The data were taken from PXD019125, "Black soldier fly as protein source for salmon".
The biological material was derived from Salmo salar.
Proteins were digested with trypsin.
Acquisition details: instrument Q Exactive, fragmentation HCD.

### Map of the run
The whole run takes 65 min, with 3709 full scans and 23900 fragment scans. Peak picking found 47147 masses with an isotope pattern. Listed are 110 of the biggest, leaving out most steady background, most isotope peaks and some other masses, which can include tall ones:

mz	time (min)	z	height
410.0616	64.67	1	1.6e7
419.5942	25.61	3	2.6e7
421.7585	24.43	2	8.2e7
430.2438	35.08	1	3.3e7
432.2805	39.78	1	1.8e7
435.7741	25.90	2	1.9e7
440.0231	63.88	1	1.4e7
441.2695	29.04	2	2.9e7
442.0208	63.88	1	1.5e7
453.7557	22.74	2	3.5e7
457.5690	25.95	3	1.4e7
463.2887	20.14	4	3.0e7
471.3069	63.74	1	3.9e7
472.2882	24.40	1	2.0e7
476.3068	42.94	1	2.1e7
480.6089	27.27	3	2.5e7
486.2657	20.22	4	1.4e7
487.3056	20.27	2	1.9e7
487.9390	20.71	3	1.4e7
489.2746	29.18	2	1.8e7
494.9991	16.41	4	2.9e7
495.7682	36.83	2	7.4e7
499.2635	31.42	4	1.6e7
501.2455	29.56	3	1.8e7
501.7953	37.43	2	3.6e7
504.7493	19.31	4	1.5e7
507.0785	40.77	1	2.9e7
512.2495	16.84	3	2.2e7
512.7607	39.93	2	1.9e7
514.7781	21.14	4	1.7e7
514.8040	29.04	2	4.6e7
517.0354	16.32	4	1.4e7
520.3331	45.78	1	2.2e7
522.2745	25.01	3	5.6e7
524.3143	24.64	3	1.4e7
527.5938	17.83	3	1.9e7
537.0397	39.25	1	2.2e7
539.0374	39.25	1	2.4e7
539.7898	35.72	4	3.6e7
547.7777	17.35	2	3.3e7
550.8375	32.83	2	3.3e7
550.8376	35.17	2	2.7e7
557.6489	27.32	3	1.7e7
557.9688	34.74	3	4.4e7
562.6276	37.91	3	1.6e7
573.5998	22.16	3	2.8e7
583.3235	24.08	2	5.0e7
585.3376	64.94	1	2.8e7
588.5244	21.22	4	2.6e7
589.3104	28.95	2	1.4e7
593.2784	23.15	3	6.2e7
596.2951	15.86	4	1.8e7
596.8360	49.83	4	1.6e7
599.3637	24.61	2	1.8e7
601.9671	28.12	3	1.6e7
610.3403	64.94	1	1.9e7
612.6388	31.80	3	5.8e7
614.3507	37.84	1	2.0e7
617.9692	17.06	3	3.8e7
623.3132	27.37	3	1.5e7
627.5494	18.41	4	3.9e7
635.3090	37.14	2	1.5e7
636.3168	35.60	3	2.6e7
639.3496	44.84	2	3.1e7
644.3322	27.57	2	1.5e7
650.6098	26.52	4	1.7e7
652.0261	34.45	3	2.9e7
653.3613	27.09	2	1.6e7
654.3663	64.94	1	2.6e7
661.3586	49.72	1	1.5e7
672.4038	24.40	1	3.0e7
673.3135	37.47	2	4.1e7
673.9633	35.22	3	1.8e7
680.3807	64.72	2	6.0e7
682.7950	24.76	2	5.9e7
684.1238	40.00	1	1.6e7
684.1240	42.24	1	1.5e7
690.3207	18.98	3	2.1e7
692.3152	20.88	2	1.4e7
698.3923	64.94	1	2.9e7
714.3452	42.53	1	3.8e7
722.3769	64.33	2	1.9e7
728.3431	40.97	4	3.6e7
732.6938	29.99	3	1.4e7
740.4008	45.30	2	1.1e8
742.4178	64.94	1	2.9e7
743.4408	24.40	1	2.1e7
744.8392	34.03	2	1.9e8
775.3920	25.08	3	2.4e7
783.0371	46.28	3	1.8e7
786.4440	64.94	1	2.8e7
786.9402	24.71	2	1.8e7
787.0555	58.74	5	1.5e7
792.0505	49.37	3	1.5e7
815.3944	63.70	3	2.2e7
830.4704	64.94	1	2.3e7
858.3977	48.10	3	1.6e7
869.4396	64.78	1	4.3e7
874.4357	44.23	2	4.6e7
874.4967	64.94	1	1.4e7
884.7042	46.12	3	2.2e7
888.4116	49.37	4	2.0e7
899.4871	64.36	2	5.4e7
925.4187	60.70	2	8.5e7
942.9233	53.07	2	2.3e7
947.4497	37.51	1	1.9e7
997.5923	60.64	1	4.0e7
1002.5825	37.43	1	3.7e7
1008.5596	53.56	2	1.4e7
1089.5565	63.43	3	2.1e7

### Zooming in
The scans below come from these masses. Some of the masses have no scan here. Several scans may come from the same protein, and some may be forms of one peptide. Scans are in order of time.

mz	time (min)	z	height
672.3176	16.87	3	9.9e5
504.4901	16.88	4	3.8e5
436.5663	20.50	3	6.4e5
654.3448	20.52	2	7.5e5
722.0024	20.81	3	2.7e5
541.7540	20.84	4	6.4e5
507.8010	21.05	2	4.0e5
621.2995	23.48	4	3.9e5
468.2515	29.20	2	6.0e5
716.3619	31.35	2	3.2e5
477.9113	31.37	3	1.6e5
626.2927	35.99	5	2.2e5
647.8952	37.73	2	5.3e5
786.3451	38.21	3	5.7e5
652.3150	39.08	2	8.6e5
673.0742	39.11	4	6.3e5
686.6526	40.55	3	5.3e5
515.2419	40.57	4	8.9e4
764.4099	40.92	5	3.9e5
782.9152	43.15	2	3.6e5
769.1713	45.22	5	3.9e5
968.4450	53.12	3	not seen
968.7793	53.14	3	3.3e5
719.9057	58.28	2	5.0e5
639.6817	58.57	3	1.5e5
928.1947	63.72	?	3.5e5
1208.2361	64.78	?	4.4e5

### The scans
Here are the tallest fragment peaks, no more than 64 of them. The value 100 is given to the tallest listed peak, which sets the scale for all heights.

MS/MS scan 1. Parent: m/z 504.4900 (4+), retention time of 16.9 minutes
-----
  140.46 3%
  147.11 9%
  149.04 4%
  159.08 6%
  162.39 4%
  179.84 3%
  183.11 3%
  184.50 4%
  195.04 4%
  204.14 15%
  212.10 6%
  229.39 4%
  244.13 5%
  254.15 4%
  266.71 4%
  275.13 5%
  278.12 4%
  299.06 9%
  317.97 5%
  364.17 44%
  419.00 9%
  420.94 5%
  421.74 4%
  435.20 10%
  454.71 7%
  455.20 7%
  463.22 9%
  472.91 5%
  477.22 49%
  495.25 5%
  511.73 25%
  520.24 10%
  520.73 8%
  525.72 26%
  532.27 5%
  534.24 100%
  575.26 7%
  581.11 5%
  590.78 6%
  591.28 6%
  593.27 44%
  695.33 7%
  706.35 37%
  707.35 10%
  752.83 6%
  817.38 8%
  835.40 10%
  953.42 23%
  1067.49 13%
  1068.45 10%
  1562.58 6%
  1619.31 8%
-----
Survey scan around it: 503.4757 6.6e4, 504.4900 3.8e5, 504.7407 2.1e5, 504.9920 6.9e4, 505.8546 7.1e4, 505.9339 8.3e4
Likeliest peptide: TGVHHYSGNNIELGTAC(+57.02)GK, probability 99%
Source protein: Large ribosomal subunit protein eL30 (RL30, B5X5W5)
Explained peaks:
m/z 147.11: y1
m/z 159.08: b2
m/z 204.14: y2
m/z 275.13: internal HH
m/z 364.17: y3
m/z 435.20: y4
m/z 477.22: b9^2
m/z 525.72: b10-NH3^2
m/z 532.27: b5
m/z 534.24: b10^2
m/z 575.26: y6-H2O
m/z 590.78: b11^2
m/z 593.27: y6
m/z 695.33: b6
m/z 706.35: y7
m/z 817.38: y8-H2O
m/z 835.40: y8
m/z 953.42: b9

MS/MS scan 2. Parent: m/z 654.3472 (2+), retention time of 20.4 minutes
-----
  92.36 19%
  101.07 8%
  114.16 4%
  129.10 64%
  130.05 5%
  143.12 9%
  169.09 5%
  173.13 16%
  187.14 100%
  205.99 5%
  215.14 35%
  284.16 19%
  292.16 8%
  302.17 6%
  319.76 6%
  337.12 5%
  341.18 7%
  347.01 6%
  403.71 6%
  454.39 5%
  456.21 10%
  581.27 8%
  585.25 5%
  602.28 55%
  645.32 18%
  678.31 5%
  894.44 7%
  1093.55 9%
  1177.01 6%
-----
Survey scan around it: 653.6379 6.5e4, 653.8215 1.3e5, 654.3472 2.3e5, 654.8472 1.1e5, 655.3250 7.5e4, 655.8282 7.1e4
Likeliest peptide: TLSIYKPDKDQ, probability 90%
Source protein: Asparagine synthetase [glutamine-hydrolyzing] (ASNS, B5X2U4)
Explained peaks:
m/z 101.07: immonium Q
m/z 130.05: y1-NH3
m/z 187.14: a2
m/z 215.14: b2
m/z 284.16: b3-H2O
m/z 292.16: internal YK
m/z 302.17: b3
m/z 341.18: internal KPD
m/z 456.21: internal PDKD
m/z 585.25: y5-NH3
m/z 602.28: y5
m/z 1093.55: y9

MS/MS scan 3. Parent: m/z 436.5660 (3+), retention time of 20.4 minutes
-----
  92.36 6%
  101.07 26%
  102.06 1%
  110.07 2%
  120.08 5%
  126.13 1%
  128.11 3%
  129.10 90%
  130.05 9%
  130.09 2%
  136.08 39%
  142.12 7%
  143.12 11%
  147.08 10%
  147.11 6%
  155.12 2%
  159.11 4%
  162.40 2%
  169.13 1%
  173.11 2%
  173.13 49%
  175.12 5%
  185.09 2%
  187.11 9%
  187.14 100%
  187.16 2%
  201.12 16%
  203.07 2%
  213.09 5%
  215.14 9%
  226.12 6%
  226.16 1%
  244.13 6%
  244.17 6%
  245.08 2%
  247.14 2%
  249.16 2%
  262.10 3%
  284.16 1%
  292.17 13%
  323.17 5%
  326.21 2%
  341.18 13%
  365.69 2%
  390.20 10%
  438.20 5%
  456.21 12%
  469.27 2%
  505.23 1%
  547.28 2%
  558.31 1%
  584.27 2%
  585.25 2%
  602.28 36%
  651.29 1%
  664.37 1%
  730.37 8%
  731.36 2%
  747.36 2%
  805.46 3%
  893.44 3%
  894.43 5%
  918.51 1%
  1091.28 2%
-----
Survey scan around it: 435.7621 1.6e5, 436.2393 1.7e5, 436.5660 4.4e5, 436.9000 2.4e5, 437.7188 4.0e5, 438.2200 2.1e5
Likeliest peptide: TLSIYKPDKDQ, probability 99%
Source protein: Asparagine synthetase [glutamine-hydrolyzing] (ASNS, B5X2U4)
Explained peaks:
m/z 101.07: immonium Q
m/z 130.05: y1-NH3
m/z 136.08: immonium Y
m/z 147.08: y1
m/z 173.13: internal LS-CO
m/z 185.09: internal PD-CO
m/z 187.14: a2
m/z 201.12: internal LS
m/z 213.09: internal PD
m/z 215.14: b2
m/z 226.16: internal KP
m/z 244.13: internal DK
m/z 245.08: y2-NH3
m/z 262.10: y2
m/z 284.16: b3-H2O
m/z 292.17: internal YK
m/z 341.18: internal KPD
m/z 365.69: y6^2
m/z 390.20: y3
m/z 456.21: internal PDKD
m/z 505.23: y4
m/z 547.28: y9^2
m/z 584.27: y5-H2O
m/z 585.25: y5-NH3
m/z 602.28: y5
m/z 730.37: y6
m/z 893.44: y7
m/z 918.51: b8

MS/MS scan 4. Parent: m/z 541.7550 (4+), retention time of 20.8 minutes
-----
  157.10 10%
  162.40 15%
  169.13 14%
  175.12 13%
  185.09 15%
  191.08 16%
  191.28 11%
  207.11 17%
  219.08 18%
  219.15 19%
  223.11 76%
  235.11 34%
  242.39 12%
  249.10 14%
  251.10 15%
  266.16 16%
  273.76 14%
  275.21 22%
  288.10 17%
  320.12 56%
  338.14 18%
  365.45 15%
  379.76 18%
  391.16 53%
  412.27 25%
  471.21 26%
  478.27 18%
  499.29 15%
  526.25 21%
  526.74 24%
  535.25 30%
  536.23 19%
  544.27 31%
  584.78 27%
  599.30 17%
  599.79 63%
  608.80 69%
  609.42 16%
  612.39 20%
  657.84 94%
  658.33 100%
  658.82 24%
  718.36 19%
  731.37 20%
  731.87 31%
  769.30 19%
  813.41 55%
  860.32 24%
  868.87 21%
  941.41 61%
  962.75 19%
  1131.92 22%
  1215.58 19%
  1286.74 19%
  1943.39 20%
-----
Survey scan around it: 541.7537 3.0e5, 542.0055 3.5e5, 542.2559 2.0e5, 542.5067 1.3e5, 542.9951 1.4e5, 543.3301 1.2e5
Likeliest peptide: MSSYAYFVQTC(+57.02)REEHKK, probability 85%
Source protein: High mobility group-T protein (HMGT, C0HBP8)
Explained peaks:
m/z 191.08: a2
m/z 219.08: b2
m/z 275.21: y2
m/z 288.10: b3-H2O
m/z 320.12: internal SSY-H2O
m/z 338.14: internal SSY
m/z 412.27: y3
m/z 544.27: y8^2
m/z 599.30: y9-H2O^2
m/z 599.79: y9-NH3^2
m/z 657.84: y10^2
m/z 658.33: y10^2 13C
m/z 731.37: y11^2
m/z 731.87: y11^2 13C
m/z 1215.58: y9

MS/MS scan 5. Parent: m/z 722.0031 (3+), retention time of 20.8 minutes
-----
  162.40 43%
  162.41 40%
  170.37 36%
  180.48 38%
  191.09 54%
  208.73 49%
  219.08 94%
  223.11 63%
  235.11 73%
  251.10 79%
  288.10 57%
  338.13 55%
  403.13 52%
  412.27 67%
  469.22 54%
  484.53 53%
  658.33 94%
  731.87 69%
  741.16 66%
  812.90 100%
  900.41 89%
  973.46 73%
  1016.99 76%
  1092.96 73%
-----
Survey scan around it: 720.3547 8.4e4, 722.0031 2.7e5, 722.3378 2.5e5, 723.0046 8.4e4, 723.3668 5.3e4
Likeliest peptide: MSSYAYFVQTC(+57.02)REEHKK, probability 90%
Source protein: High mobility group-T protein (HMGT, C0HBP8)
Explained peaks:
m/z 191.09: a2
m/z 219.08: b2
m/z 288.10: b3-H2O
m/z 338.13: internal SSY
m/z 412.27: y3
m/z 812.90: y12^2
m/z 973.46: y15^2
m/z 1016.99: y16^2

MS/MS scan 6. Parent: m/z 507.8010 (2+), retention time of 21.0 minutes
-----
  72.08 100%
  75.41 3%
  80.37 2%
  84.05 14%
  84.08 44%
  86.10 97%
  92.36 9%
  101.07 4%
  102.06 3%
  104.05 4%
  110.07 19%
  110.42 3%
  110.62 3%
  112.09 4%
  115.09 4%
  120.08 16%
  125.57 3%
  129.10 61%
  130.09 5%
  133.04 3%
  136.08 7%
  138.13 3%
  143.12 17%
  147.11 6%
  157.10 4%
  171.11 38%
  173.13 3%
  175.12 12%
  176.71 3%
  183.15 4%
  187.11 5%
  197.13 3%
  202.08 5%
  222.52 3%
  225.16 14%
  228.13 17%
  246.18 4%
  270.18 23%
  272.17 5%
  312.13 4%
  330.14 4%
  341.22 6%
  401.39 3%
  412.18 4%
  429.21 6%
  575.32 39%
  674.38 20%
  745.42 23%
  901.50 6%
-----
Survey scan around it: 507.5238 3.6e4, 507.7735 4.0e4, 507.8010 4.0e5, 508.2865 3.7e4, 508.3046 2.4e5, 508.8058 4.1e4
Likeliest peptide: IGVAVGGSQVK, probability 99%
Source protein: Aerolysin-like protein (LOC106566390, A0ABM3CQM2)
Explained peaks:
m/z 72.08: immonium V
m/z 84.05: immonium Q-NH3
m/z 84.08: immonium K-NH3
m/z 86.10: immonium L/I
m/z 101.07: immonium Q
m/z 129.10: y1-H2O
m/z 130.09: y1-NH3
m/z 143.12: a2
m/z 147.11: y1
m/z 157.10: internal GV
m/z 171.11: b2
m/z 202.08: internal GGS
m/z 228.13: internal QV
m/z 246.18: y2
m/z 270.18: b3
m/z 330.14: internal GGSQ
m/z 341.22: b4
m/z 575.32: y6
m/z 674.38: y7
m/z 745.42: y8
m/z 901.50: y10

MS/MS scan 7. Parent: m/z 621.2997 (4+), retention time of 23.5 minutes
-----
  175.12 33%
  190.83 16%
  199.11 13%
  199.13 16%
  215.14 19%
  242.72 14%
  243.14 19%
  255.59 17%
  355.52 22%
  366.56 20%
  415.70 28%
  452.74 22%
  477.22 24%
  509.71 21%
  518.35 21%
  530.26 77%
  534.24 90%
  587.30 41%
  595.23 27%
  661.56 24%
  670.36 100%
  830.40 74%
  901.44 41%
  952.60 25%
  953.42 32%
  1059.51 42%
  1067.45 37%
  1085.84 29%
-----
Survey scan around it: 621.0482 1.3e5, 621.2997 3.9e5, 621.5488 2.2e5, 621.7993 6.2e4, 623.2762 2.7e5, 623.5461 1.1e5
Likeliest peptide: TGVHHYSGNNIELGTAC(+57.02)GKYFR isolated at M+1, probability 90%
Source protein: Large ribosomal subunit protein eL30 (RL30, B5X5W5)
Explained peaks:
m/z 175.12: y1
m/z 215.14: internal IE-CO
m/z 243.14: internal IE
m/z 415.70: y6^2
m/z 477.22: b9^2
m/z 530.26: y9^2
m/z 534.24: b10^2
m/z 670.36: y5
m/z 830.40: y6
m/z 901.44: y7
m/z 953.42: b9
m/z 1059.51: y9
m/z 1067.45: b10

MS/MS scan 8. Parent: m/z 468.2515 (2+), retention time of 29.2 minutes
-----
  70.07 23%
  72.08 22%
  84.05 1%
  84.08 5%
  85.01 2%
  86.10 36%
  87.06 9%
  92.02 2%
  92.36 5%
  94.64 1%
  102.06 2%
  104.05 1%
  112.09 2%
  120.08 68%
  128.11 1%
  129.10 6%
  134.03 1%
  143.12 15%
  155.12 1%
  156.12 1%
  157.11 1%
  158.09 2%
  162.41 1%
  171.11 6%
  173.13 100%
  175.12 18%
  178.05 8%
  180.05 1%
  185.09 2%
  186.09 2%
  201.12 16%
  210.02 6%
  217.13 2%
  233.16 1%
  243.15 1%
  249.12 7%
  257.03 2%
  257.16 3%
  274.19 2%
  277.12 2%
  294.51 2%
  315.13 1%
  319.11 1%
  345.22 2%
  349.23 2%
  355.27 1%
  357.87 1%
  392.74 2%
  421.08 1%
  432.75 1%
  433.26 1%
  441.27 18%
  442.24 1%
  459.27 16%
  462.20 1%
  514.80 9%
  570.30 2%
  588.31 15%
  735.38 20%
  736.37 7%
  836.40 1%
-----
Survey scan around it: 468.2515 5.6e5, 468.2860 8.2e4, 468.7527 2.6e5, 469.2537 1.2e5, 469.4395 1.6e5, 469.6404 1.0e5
Likeliest peptide: SLFENAVR, probability 99%
Source protein: Asparagine synthetase [glutamine-hydrolyzing] (ASNS, B5X2U4)
Explained peaks:
m/z 72.08: immonium V
m/z 84.05: immonium E-H2O
m/z 86.10: immonium L/I
m/z 87.06: immonium N
m/z 102.06: immonium E
m/z 112.09: immonium R-NH3
m/z 120.08: immonium F
m/z 143.12: internal AV-CO
m/z 157.11: y1-H2O
m/z 158.09: y1-NH3
m/z 171.11: internal AV
m/z 173.13: a2
m/z 175.12: y1
m/z 186.09: internal NA
m/z 201.12: b2
m/z 249.12: internal FE-CO
m/z 257.16: y2-NH3
m/z 274.19: y2
m/z 277.12: internal FE
m/z 315.13: internal ENA
m/z 345.22: y3
m/z 442.24: y4-NH3
m/z 459.27: y4
m/z 570.30: y5-H2O
m/z 588.31: y5
m/z 735.38: y6

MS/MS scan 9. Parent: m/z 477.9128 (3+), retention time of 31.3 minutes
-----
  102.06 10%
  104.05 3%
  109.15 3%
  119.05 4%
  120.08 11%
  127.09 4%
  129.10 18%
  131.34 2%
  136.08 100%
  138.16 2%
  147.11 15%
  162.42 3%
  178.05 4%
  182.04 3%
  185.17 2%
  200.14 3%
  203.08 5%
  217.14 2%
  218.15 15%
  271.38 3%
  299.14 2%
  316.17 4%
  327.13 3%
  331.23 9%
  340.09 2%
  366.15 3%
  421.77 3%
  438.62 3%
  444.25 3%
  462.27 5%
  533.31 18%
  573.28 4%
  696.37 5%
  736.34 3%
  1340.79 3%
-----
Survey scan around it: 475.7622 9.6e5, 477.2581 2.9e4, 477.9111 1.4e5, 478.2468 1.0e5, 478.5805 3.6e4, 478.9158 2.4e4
Likeliest peptide: KSEVEYYAMLAK, probability 99%
Source protein: Large ribosomal subunit protein eL30 (RL30, B5X5W5)
Explained peaks:
m/z 102.06: immonium E
m/z 104.05: immonium M
m/z 129.10: y1-H2O
m/z 136.08: immonium Y
m/z 147.11: y1
m/z 200.14: y2-H2O
m/z 203.08: internal AM
m/z 218.15: y2
m/z 299.14: internal YY-CO
m/z 316.17: internal AML
m/z 327.13: internal YY
m/z 331.23: y3
m/z 366.15: internal YAM
m/z 444.25: b4
m/z 462.27: y4
m/z 533.31: y5
m/z 573.28: b5
m/z 696.37: y6
m/z 736.34: b6

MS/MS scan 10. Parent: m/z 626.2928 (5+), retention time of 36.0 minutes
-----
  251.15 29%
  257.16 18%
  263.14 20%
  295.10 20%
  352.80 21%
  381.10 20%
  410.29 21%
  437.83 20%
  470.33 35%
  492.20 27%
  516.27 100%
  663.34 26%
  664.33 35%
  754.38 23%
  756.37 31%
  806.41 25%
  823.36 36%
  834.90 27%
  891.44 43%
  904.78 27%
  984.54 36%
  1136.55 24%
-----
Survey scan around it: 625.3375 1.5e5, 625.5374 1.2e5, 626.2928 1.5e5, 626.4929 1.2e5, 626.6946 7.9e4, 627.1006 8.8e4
Likeliest peptide: IAHRGPDAFRFENVNGFTNC(+57.02)C(+57.02)FGFHR isolated at M+1, probability 60%
Source protein: Asparagine synthetase [glutamine-hydrolyzing] (ASNS, B5X2U4), if the peptide is right
Explained peaks:
m/z 492.20: y7^2
m/z 516.27: y4
m/z 663.34: y5
m/z 756.37: b13^2
m/z 823.36: y6
m/z 891.44: b16^2

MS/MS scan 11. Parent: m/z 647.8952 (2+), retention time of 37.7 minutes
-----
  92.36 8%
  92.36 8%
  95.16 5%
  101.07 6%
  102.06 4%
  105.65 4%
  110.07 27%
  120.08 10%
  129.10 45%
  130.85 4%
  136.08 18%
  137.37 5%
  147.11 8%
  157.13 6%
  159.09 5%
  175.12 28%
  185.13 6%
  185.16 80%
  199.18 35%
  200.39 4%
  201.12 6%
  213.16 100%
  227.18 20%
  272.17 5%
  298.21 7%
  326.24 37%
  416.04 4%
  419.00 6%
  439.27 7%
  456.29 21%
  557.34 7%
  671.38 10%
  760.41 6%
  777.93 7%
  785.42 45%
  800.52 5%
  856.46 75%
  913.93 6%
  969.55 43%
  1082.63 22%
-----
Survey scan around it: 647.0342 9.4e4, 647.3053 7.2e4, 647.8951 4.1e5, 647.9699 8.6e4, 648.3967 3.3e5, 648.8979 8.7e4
Likeliest peptide: LVILANNTPALR, probability 99%
Source protein: Large ribosomal subunit protein eL30 (RL30, B5X5W5)
Explained peaks:
m/z 157.13: internal LA-CO
m/z 175.12: y1
m/z 185.13: internal LA
m/z 185.16: a2
m/z 199.18: internal IL-CO
m/z 213.16: b2
m/z 227.18: internal IL
m/z 298.21: internal ILA
m/z 326.24: b3
m/z 439.27: y4-NH3
m/z 456.29: y4
m/z 557.34: y5
m/z 671.38: y6
m/z 785.42: y7
m/z 856.46: y8
m/z 969.55: y9
m/z 1082.63: y10

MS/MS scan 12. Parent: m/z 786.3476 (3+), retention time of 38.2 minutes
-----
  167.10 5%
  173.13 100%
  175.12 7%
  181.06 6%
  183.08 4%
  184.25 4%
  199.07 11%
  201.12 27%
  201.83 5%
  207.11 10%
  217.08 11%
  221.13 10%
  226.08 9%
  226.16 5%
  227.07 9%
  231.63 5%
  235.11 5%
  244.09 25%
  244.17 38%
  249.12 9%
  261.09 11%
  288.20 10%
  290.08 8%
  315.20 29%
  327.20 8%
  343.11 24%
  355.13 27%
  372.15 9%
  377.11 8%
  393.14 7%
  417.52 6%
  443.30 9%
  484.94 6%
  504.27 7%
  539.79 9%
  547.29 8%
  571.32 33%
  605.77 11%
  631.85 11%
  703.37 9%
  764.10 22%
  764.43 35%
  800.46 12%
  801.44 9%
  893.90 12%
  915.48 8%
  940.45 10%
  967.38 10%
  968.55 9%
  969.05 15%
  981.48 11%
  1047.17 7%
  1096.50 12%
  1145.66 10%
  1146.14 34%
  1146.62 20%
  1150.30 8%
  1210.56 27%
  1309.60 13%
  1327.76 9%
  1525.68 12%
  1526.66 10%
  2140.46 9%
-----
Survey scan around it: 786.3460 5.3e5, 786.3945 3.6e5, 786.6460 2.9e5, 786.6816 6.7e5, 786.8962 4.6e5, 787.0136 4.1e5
Likeliest peptide: SLQDQMESEVNDYDMEKAPK, probability 99%
Source protein: Asparagine synthetase [glutamine-hydrolyzing] (ASNS, B5X2U4)
Explained peaks:
m/z 173.13: a2
m/z 201.12: b2
m/z 226.16: y2-H2O
m/z 244.17: y2
m/z 315.20: y3
m/z 372.15: internal QDQ
m/z 393.14: internal NDY
m/z 443.30: y4
m/z 605.77: y10^2
m/z 703.37: y6
m/z 981.48: y8
m/z 1096.50: y9
m/z 1210.56: y10
m/z 1309.60: y11
m/z 1525.68: y13

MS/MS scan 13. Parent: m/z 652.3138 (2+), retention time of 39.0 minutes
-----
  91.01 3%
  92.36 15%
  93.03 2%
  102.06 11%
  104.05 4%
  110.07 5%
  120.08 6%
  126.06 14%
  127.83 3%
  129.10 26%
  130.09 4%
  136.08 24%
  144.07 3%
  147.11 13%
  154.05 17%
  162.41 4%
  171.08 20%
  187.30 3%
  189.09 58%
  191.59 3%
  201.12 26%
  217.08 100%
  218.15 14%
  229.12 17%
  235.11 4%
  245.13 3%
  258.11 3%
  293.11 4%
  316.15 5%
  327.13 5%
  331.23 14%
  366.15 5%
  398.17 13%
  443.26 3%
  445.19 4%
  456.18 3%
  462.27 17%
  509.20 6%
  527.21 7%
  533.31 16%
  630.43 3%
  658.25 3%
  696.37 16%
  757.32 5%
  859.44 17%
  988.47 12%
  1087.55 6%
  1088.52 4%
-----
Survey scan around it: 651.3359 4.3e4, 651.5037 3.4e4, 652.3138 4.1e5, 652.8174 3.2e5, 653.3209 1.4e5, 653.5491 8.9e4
Relative to scan 9, this peptide measures about 128.10 Da lighter. Shared peaks include scan 9's y1, y2, y3, y4, y5 and y6. Moved by the same mass: that scan's b4 to 316.15 (b3 here), b5 to 445.19 (b4 here).
Likeliest peptide: SEVEYYAMLAK, probability 99%
Source protein: Large ribosomal subunit protein eL30 (RL30, B5X5W5)
Explained peaks:
m/z 102.06: immonium E
m/z 104.05: immonium M
m/z 129.10: y1-H2O
m/z 130.09: y1-NH3
m/z 136.08: immonium Y
m/z 147.11: y1
m/z 189.09: a2
m/z 201.12: y2-NH3
m/z 217.08: b2
m/z 218.15: y2
m/z 229.12: internal EV
m/z 235.11: internal YA
m/z 245.13: internal ML
m/z 293.11: internal EY
m/z 316.15: b3
m/z 327.13: internal YY
m/z 331.23: y3
m/z 366.15: internal YAM
m/z 398.17: internal YYA
m/z 445.19: b4
m/z 456.18: internal EYY
m/z 462.27: y4
m/z 527.21: internal EYYA
m/z 533.31: y5
m/z 696.37: y6
m/z 859.44: y7
m/z 988.47: y8
m/z 1087.55: y9

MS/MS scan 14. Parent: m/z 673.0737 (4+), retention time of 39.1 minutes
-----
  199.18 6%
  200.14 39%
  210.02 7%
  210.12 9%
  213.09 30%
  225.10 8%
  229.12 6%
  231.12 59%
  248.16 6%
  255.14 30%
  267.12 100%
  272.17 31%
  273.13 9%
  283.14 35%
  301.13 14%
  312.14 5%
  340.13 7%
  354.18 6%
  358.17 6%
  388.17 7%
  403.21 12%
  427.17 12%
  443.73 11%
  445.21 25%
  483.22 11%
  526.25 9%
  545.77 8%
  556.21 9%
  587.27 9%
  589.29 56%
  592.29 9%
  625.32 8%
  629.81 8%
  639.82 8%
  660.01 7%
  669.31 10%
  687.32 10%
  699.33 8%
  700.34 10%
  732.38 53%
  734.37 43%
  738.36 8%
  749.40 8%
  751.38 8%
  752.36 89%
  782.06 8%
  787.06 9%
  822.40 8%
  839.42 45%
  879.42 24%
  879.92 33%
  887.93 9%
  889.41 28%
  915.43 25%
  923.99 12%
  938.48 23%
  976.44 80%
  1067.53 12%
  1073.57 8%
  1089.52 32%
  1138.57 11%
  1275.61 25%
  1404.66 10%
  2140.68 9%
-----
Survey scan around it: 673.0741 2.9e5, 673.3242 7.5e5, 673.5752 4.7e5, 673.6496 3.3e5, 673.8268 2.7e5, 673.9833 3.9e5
Likeliest peptide: QVFEKHYPGQAEWLSHYWMPR, probability 99%
Source protein: Asparagine synthetase [glutamine-hydrolyzing] (ASNS, B5X2U4)
Explained peaks:
m/z 200.14: a2
m/z 210.12: b2-H2O
m/z 225.10: internal SH
m/z 255.14: y2-NH3
m/z 272.17: y2
m/z 273.13: internal HY-CO
m/z 283.14: internal PGQ
m/z 301.13: internal HY
m/z 354.18: internal PGQA
m/z 358.17: b3-NH3
m/z 403.21: y3
m/z 445.21: y6^2
m/z 483.22: internal PGQAE
m/z 589.29: y4
m/z 699.33: b12-NH3^2
m/z 738.36: y11^2
m/z 752.36: y5
m/z 879.42: y14^2
m/z 879.92: y14^2 13C
m/z 889.41: y6
m/z 915.43: b7-NH3
m/z 976.44: y7
m/z 1089.52: y8
m/z 1275.61: y9
m/z 1404.66: y10

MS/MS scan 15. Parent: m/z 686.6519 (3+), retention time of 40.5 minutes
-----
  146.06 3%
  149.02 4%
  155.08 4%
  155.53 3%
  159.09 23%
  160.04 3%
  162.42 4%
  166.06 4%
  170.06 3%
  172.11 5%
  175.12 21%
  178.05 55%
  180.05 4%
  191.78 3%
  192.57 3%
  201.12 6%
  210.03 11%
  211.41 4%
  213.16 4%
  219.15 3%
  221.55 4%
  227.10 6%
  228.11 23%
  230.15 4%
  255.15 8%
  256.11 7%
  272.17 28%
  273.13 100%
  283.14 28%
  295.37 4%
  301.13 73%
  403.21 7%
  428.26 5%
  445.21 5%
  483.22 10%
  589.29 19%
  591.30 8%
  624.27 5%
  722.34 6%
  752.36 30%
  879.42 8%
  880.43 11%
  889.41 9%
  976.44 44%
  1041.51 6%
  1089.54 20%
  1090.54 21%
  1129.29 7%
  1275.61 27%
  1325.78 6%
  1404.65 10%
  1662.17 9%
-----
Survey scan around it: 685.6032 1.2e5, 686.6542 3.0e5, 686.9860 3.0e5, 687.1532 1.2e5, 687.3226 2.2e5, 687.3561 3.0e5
Relative to scan 14, the neutral mass is about 631.33 Da lighter. The peaks in common include scan 14's y5, y6, y6^2, y7, y8, y9, y10 and y14^2.
Likeliest peptide: HYPGQAEWLSHYWMPR, probability 99%
Source protein: Asparagine synthetase [glutamine-hydrolyzing] (ASNS, B5X2U4)
Explained peaks:
m/z 155.08: internal PG
m/z 159.09: immonium W
m/z 175.12: y1
m/z 201.12: internal LS
m/z 255.15: y2-NH3
m/z 272.17: y2
m/z 273.13: a2
m/z 283.14: internal PGQ
m/z 301.13: b2
m/z 403.21: y3
m/z 445.21: y6^2
m/z 483.22: internal PGQAE
m/z 589.29: y4
m/z 752.36: y5
m/z 879.42: y14^2
m/z 889.41: y6
m/z 976.44: y7
m/z 1089.54: y8
m/z 1090.54: y8 13C
m/z 1275.61: y9
m/z 1404.65: y10

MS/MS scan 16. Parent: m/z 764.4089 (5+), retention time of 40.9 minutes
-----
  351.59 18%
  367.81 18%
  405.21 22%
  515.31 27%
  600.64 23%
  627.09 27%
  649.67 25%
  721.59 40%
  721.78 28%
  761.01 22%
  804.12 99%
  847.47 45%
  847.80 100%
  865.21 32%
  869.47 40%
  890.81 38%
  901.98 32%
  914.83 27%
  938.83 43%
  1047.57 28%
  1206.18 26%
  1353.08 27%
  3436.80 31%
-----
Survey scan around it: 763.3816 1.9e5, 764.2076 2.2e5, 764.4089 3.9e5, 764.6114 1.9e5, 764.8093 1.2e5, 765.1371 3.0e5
Likeliest peptide: not identified

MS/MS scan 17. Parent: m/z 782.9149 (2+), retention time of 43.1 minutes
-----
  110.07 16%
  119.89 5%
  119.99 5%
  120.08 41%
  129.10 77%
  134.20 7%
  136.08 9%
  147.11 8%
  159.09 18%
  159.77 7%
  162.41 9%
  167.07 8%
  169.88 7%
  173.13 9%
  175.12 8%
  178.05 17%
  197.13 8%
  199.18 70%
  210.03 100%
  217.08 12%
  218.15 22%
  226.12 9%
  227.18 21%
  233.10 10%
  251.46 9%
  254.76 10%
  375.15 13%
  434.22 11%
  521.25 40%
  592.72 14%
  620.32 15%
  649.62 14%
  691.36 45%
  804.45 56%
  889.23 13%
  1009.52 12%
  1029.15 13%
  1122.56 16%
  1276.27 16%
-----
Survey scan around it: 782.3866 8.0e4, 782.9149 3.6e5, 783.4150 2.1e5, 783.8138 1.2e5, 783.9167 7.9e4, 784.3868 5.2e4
Likeliest peptide: LLTDNGFLAVSSEAK, probability 99%
Source protein: Asparagine synthetase [glutamine-hydrolyzing] (ASNS, B5X2U4)
Explained peaks:
m/z 120.08: immonium F
m/z 129.10: y1-H2O
m/z 147.11: y1
m/z 199.18: a2
m/z 217.08: internal TD
m/z 218.15: y2
m/z 227.18: b2
m/z 375.15: internal SSEA
m/z 434.22: y4
m/z 521.25: y5
m/z 620.32: y6
m/z 691.36: y7
m/z 804.45: y8
m/z 1122.56: y11

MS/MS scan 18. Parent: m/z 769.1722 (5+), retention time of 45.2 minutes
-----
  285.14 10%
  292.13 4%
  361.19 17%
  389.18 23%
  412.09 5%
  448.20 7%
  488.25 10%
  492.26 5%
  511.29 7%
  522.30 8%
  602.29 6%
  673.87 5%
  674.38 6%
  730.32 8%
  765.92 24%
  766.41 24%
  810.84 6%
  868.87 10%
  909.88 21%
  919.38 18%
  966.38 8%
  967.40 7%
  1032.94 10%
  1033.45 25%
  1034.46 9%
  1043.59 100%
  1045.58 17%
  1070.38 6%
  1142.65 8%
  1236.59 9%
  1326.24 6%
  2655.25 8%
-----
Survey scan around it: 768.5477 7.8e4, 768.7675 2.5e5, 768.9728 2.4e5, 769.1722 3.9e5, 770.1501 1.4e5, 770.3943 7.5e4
Likeliest peptide: FHYC(+57.02)TQEPSHAVYDTVEMLPSGFVPETVKSNIR isolated at M+3, probability 90%
Source protein: Asparagine synthetase [glutamine-hydrolyzing] (ASNS, B5X2U4)
Explained peaks:
m/z 285.14: b2
m/z 292.13: internal SGF
m/z 389.18: internal PSGF
m/z 448.20: b3
m/z 488.25: internal PSGFV
m/z 492.26: internal PSHAV
m/z 522.30: y9^2
m/z 673.87: y12^2
m/z 674.38: y12^2 13C
m/z 765.92: y14^2
m/z 810.84: b13^2
m/z 909.88: b15-H2O^2
m/z 966.38: b7
m/z 1032.94: b17^2
m/z 1033.45: b17^2 13C
m/z 1043.59: y9
m/z 1142.65: y10

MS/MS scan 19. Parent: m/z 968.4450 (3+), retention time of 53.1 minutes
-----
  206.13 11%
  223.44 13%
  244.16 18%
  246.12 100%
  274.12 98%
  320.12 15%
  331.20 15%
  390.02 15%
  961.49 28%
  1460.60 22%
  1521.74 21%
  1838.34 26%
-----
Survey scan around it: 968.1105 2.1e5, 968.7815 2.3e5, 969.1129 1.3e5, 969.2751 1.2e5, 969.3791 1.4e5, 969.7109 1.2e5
Likeliest peptide: SWYNSLQDQMESEVNDFQLEKSPK isolated at M+1, probability 55%
Source protein: a variant or close relative of Asparagine synthetase [glutamine-hydrolyzing] (ASNS, B5X2U4), if the peptide is right
Explained peaks:
m/z 244.16: y2
m/z 246.12: a2
m/z 274.12: b2
m/z 331.20: y3

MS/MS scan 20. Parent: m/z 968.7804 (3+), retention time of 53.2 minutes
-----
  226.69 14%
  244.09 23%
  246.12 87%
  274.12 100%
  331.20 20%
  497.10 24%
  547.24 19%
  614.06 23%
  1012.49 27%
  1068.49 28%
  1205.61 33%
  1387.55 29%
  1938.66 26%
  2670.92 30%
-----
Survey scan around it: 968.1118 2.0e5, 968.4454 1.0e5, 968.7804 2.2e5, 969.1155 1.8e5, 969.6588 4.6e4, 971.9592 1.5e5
Likeliest peptide: SWYNSLQDQMESEVNDFQLEKSPK isolated at M+2, probability 60%
Source protein: a variant or close relative of Asparagine synthetase [glutamine-hydrolyzing] (ASNS, B5X2U4), if the peptide is right
Explained peaks:
m/z 244.09: internal QD
m/z 246.12: a2
m/z 274.12: b2
m/z 331.20: y3
m/z 1205.61: y10

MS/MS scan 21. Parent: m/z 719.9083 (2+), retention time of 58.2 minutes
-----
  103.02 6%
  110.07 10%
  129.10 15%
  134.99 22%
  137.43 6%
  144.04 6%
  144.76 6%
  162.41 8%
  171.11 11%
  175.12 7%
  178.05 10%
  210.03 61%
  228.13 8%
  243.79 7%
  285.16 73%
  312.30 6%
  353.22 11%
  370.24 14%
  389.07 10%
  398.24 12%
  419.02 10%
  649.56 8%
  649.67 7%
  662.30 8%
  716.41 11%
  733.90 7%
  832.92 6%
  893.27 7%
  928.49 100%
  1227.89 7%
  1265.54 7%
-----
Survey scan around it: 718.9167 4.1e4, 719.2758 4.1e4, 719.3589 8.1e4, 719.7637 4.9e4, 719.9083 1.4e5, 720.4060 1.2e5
Likeliest peptide: GLNLIPDEILWR, probability 99%
Source protein: Asparagine synthetase [glutamine-hydrolyzing] (ASNS, B5X2U4)
Explained peaks:
m/z 171.11: b2
m/z 175.12: y1
m/z 228.13: internal LN
m/z 285.16: b3
m/z 370.24: a4
m/z 398.24: b4
m/z 716.41: y5
m/z 928.49: y7

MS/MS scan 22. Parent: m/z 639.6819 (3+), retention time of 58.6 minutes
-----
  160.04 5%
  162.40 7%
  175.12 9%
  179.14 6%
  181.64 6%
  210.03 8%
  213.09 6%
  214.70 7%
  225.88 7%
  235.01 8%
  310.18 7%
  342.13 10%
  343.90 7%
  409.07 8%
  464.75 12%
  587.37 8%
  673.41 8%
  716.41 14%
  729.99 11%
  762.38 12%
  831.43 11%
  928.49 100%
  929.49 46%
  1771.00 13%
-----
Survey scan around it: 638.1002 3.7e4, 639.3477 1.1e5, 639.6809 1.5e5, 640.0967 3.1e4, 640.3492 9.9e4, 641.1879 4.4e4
Likeliest peptide: DSFKGLNLIPDEILWR isolated at M+1, probability 90%
Source protein: Asparagine synthetase [glutamine-hydrolyzing] (ASNS, B5X2U4)
Explained peaks:
m/z 175.12: y1
m/z 213.09: internal PD
m/z 342.13: internal PDE
m/z 464.75: y7^2
m/z 587.37: y4
m/z 716.41: y5
m/z 762.38: b7
m/z 831.43: y6
m/z 928.49: y7

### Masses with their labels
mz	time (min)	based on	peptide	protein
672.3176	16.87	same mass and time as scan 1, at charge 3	TGVHHYSGNNIELGTAC(+57.02)GK	RL30
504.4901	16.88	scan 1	TGVHHYSGNNIELGTAC(+57.02)GK	RL30
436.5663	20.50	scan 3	TLSIYKPDKDQ	ASNS
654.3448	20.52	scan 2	TLSIYKPDKDQ	ASNS
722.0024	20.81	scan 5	MSSYAYFVQTC(+57.02)REEHKK	HMGT
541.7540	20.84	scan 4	MSSYAYFVQTC(+57.02)REEHKK	HMGT
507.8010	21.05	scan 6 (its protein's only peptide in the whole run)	IGVAVGGSQVK	Aerolysin-like protein (A0ABM3CQM2) (rests on one peptide)
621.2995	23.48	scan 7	TGVHHYSGNNIELGTAC(+57.02)GKYFR isolated at M+1	RL30
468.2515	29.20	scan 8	SLFENAVR	ASNS
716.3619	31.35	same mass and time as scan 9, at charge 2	KSEVEYYAMLAK	RL30
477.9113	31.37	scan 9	KSEVEYYAMLAK	RL30
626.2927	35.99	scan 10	IAHRGPDAFRFENVNGFTNC(+57.02)C(+57.02)FGFHR isolated at M+1 (uncertain)	ASNS, if the peptide is right
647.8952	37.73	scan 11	LVILANNTPALR	RL30
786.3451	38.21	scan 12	SLQDQMESEVNDYDMEKAPK	ASNS
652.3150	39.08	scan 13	SEVEYYAMLAK	RL30
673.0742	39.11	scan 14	QVFEKHYPGQAEWLSHYWMPR	ASNS
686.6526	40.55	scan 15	HYPGQAEWLSHYWMPR	ASNS
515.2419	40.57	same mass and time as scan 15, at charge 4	HYPGQAEWLSHYWMPR	ASNS
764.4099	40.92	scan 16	not assigned	-
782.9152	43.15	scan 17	LLTDNGFLAVSSEAK	ASNS
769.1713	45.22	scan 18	FHYC(+57.02)TQEPSHAVYDTVEMLPSGFVPETVKSNIR isolated at M+3	ASNS
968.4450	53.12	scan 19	SWYNSLQDQMESEVNDFQLEKSPK isolated at M+1 (uncertain)	a variant or close relative of ASNS, if the peptide is right
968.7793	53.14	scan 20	SWYNSLQDQMESEVNDFQLEKSPK isolated at M+2 (uncertain)	a variant or close relative of ASNS, if the peptide is right
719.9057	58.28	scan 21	GLNLIPDEILWR	ASNS
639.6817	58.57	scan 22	DSFKGLNLIPDEILWR isolated at M+1	ASNS
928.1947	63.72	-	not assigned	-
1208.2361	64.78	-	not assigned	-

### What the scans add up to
- Scans 1, 7, 9, 11 and 13: 5 peptides of Large ribosomal subunit protein eL30 (RL30, B5X5W5). These scans cover residues 45-90 of its 116 residues.
- Scans 2, 3, 8, 12, 14, 15, 17, 18, 21 and 22: 9 peptides of Asparagine synthetase [glutamine-hydrolyzing] (ASNS, B5X2U4). These scans cover residues 149-163, 205-245, 451-466, 485-504, 521-541 and 552-562 of its 562 residues. Scans 10, 19 and 20 may belong here too.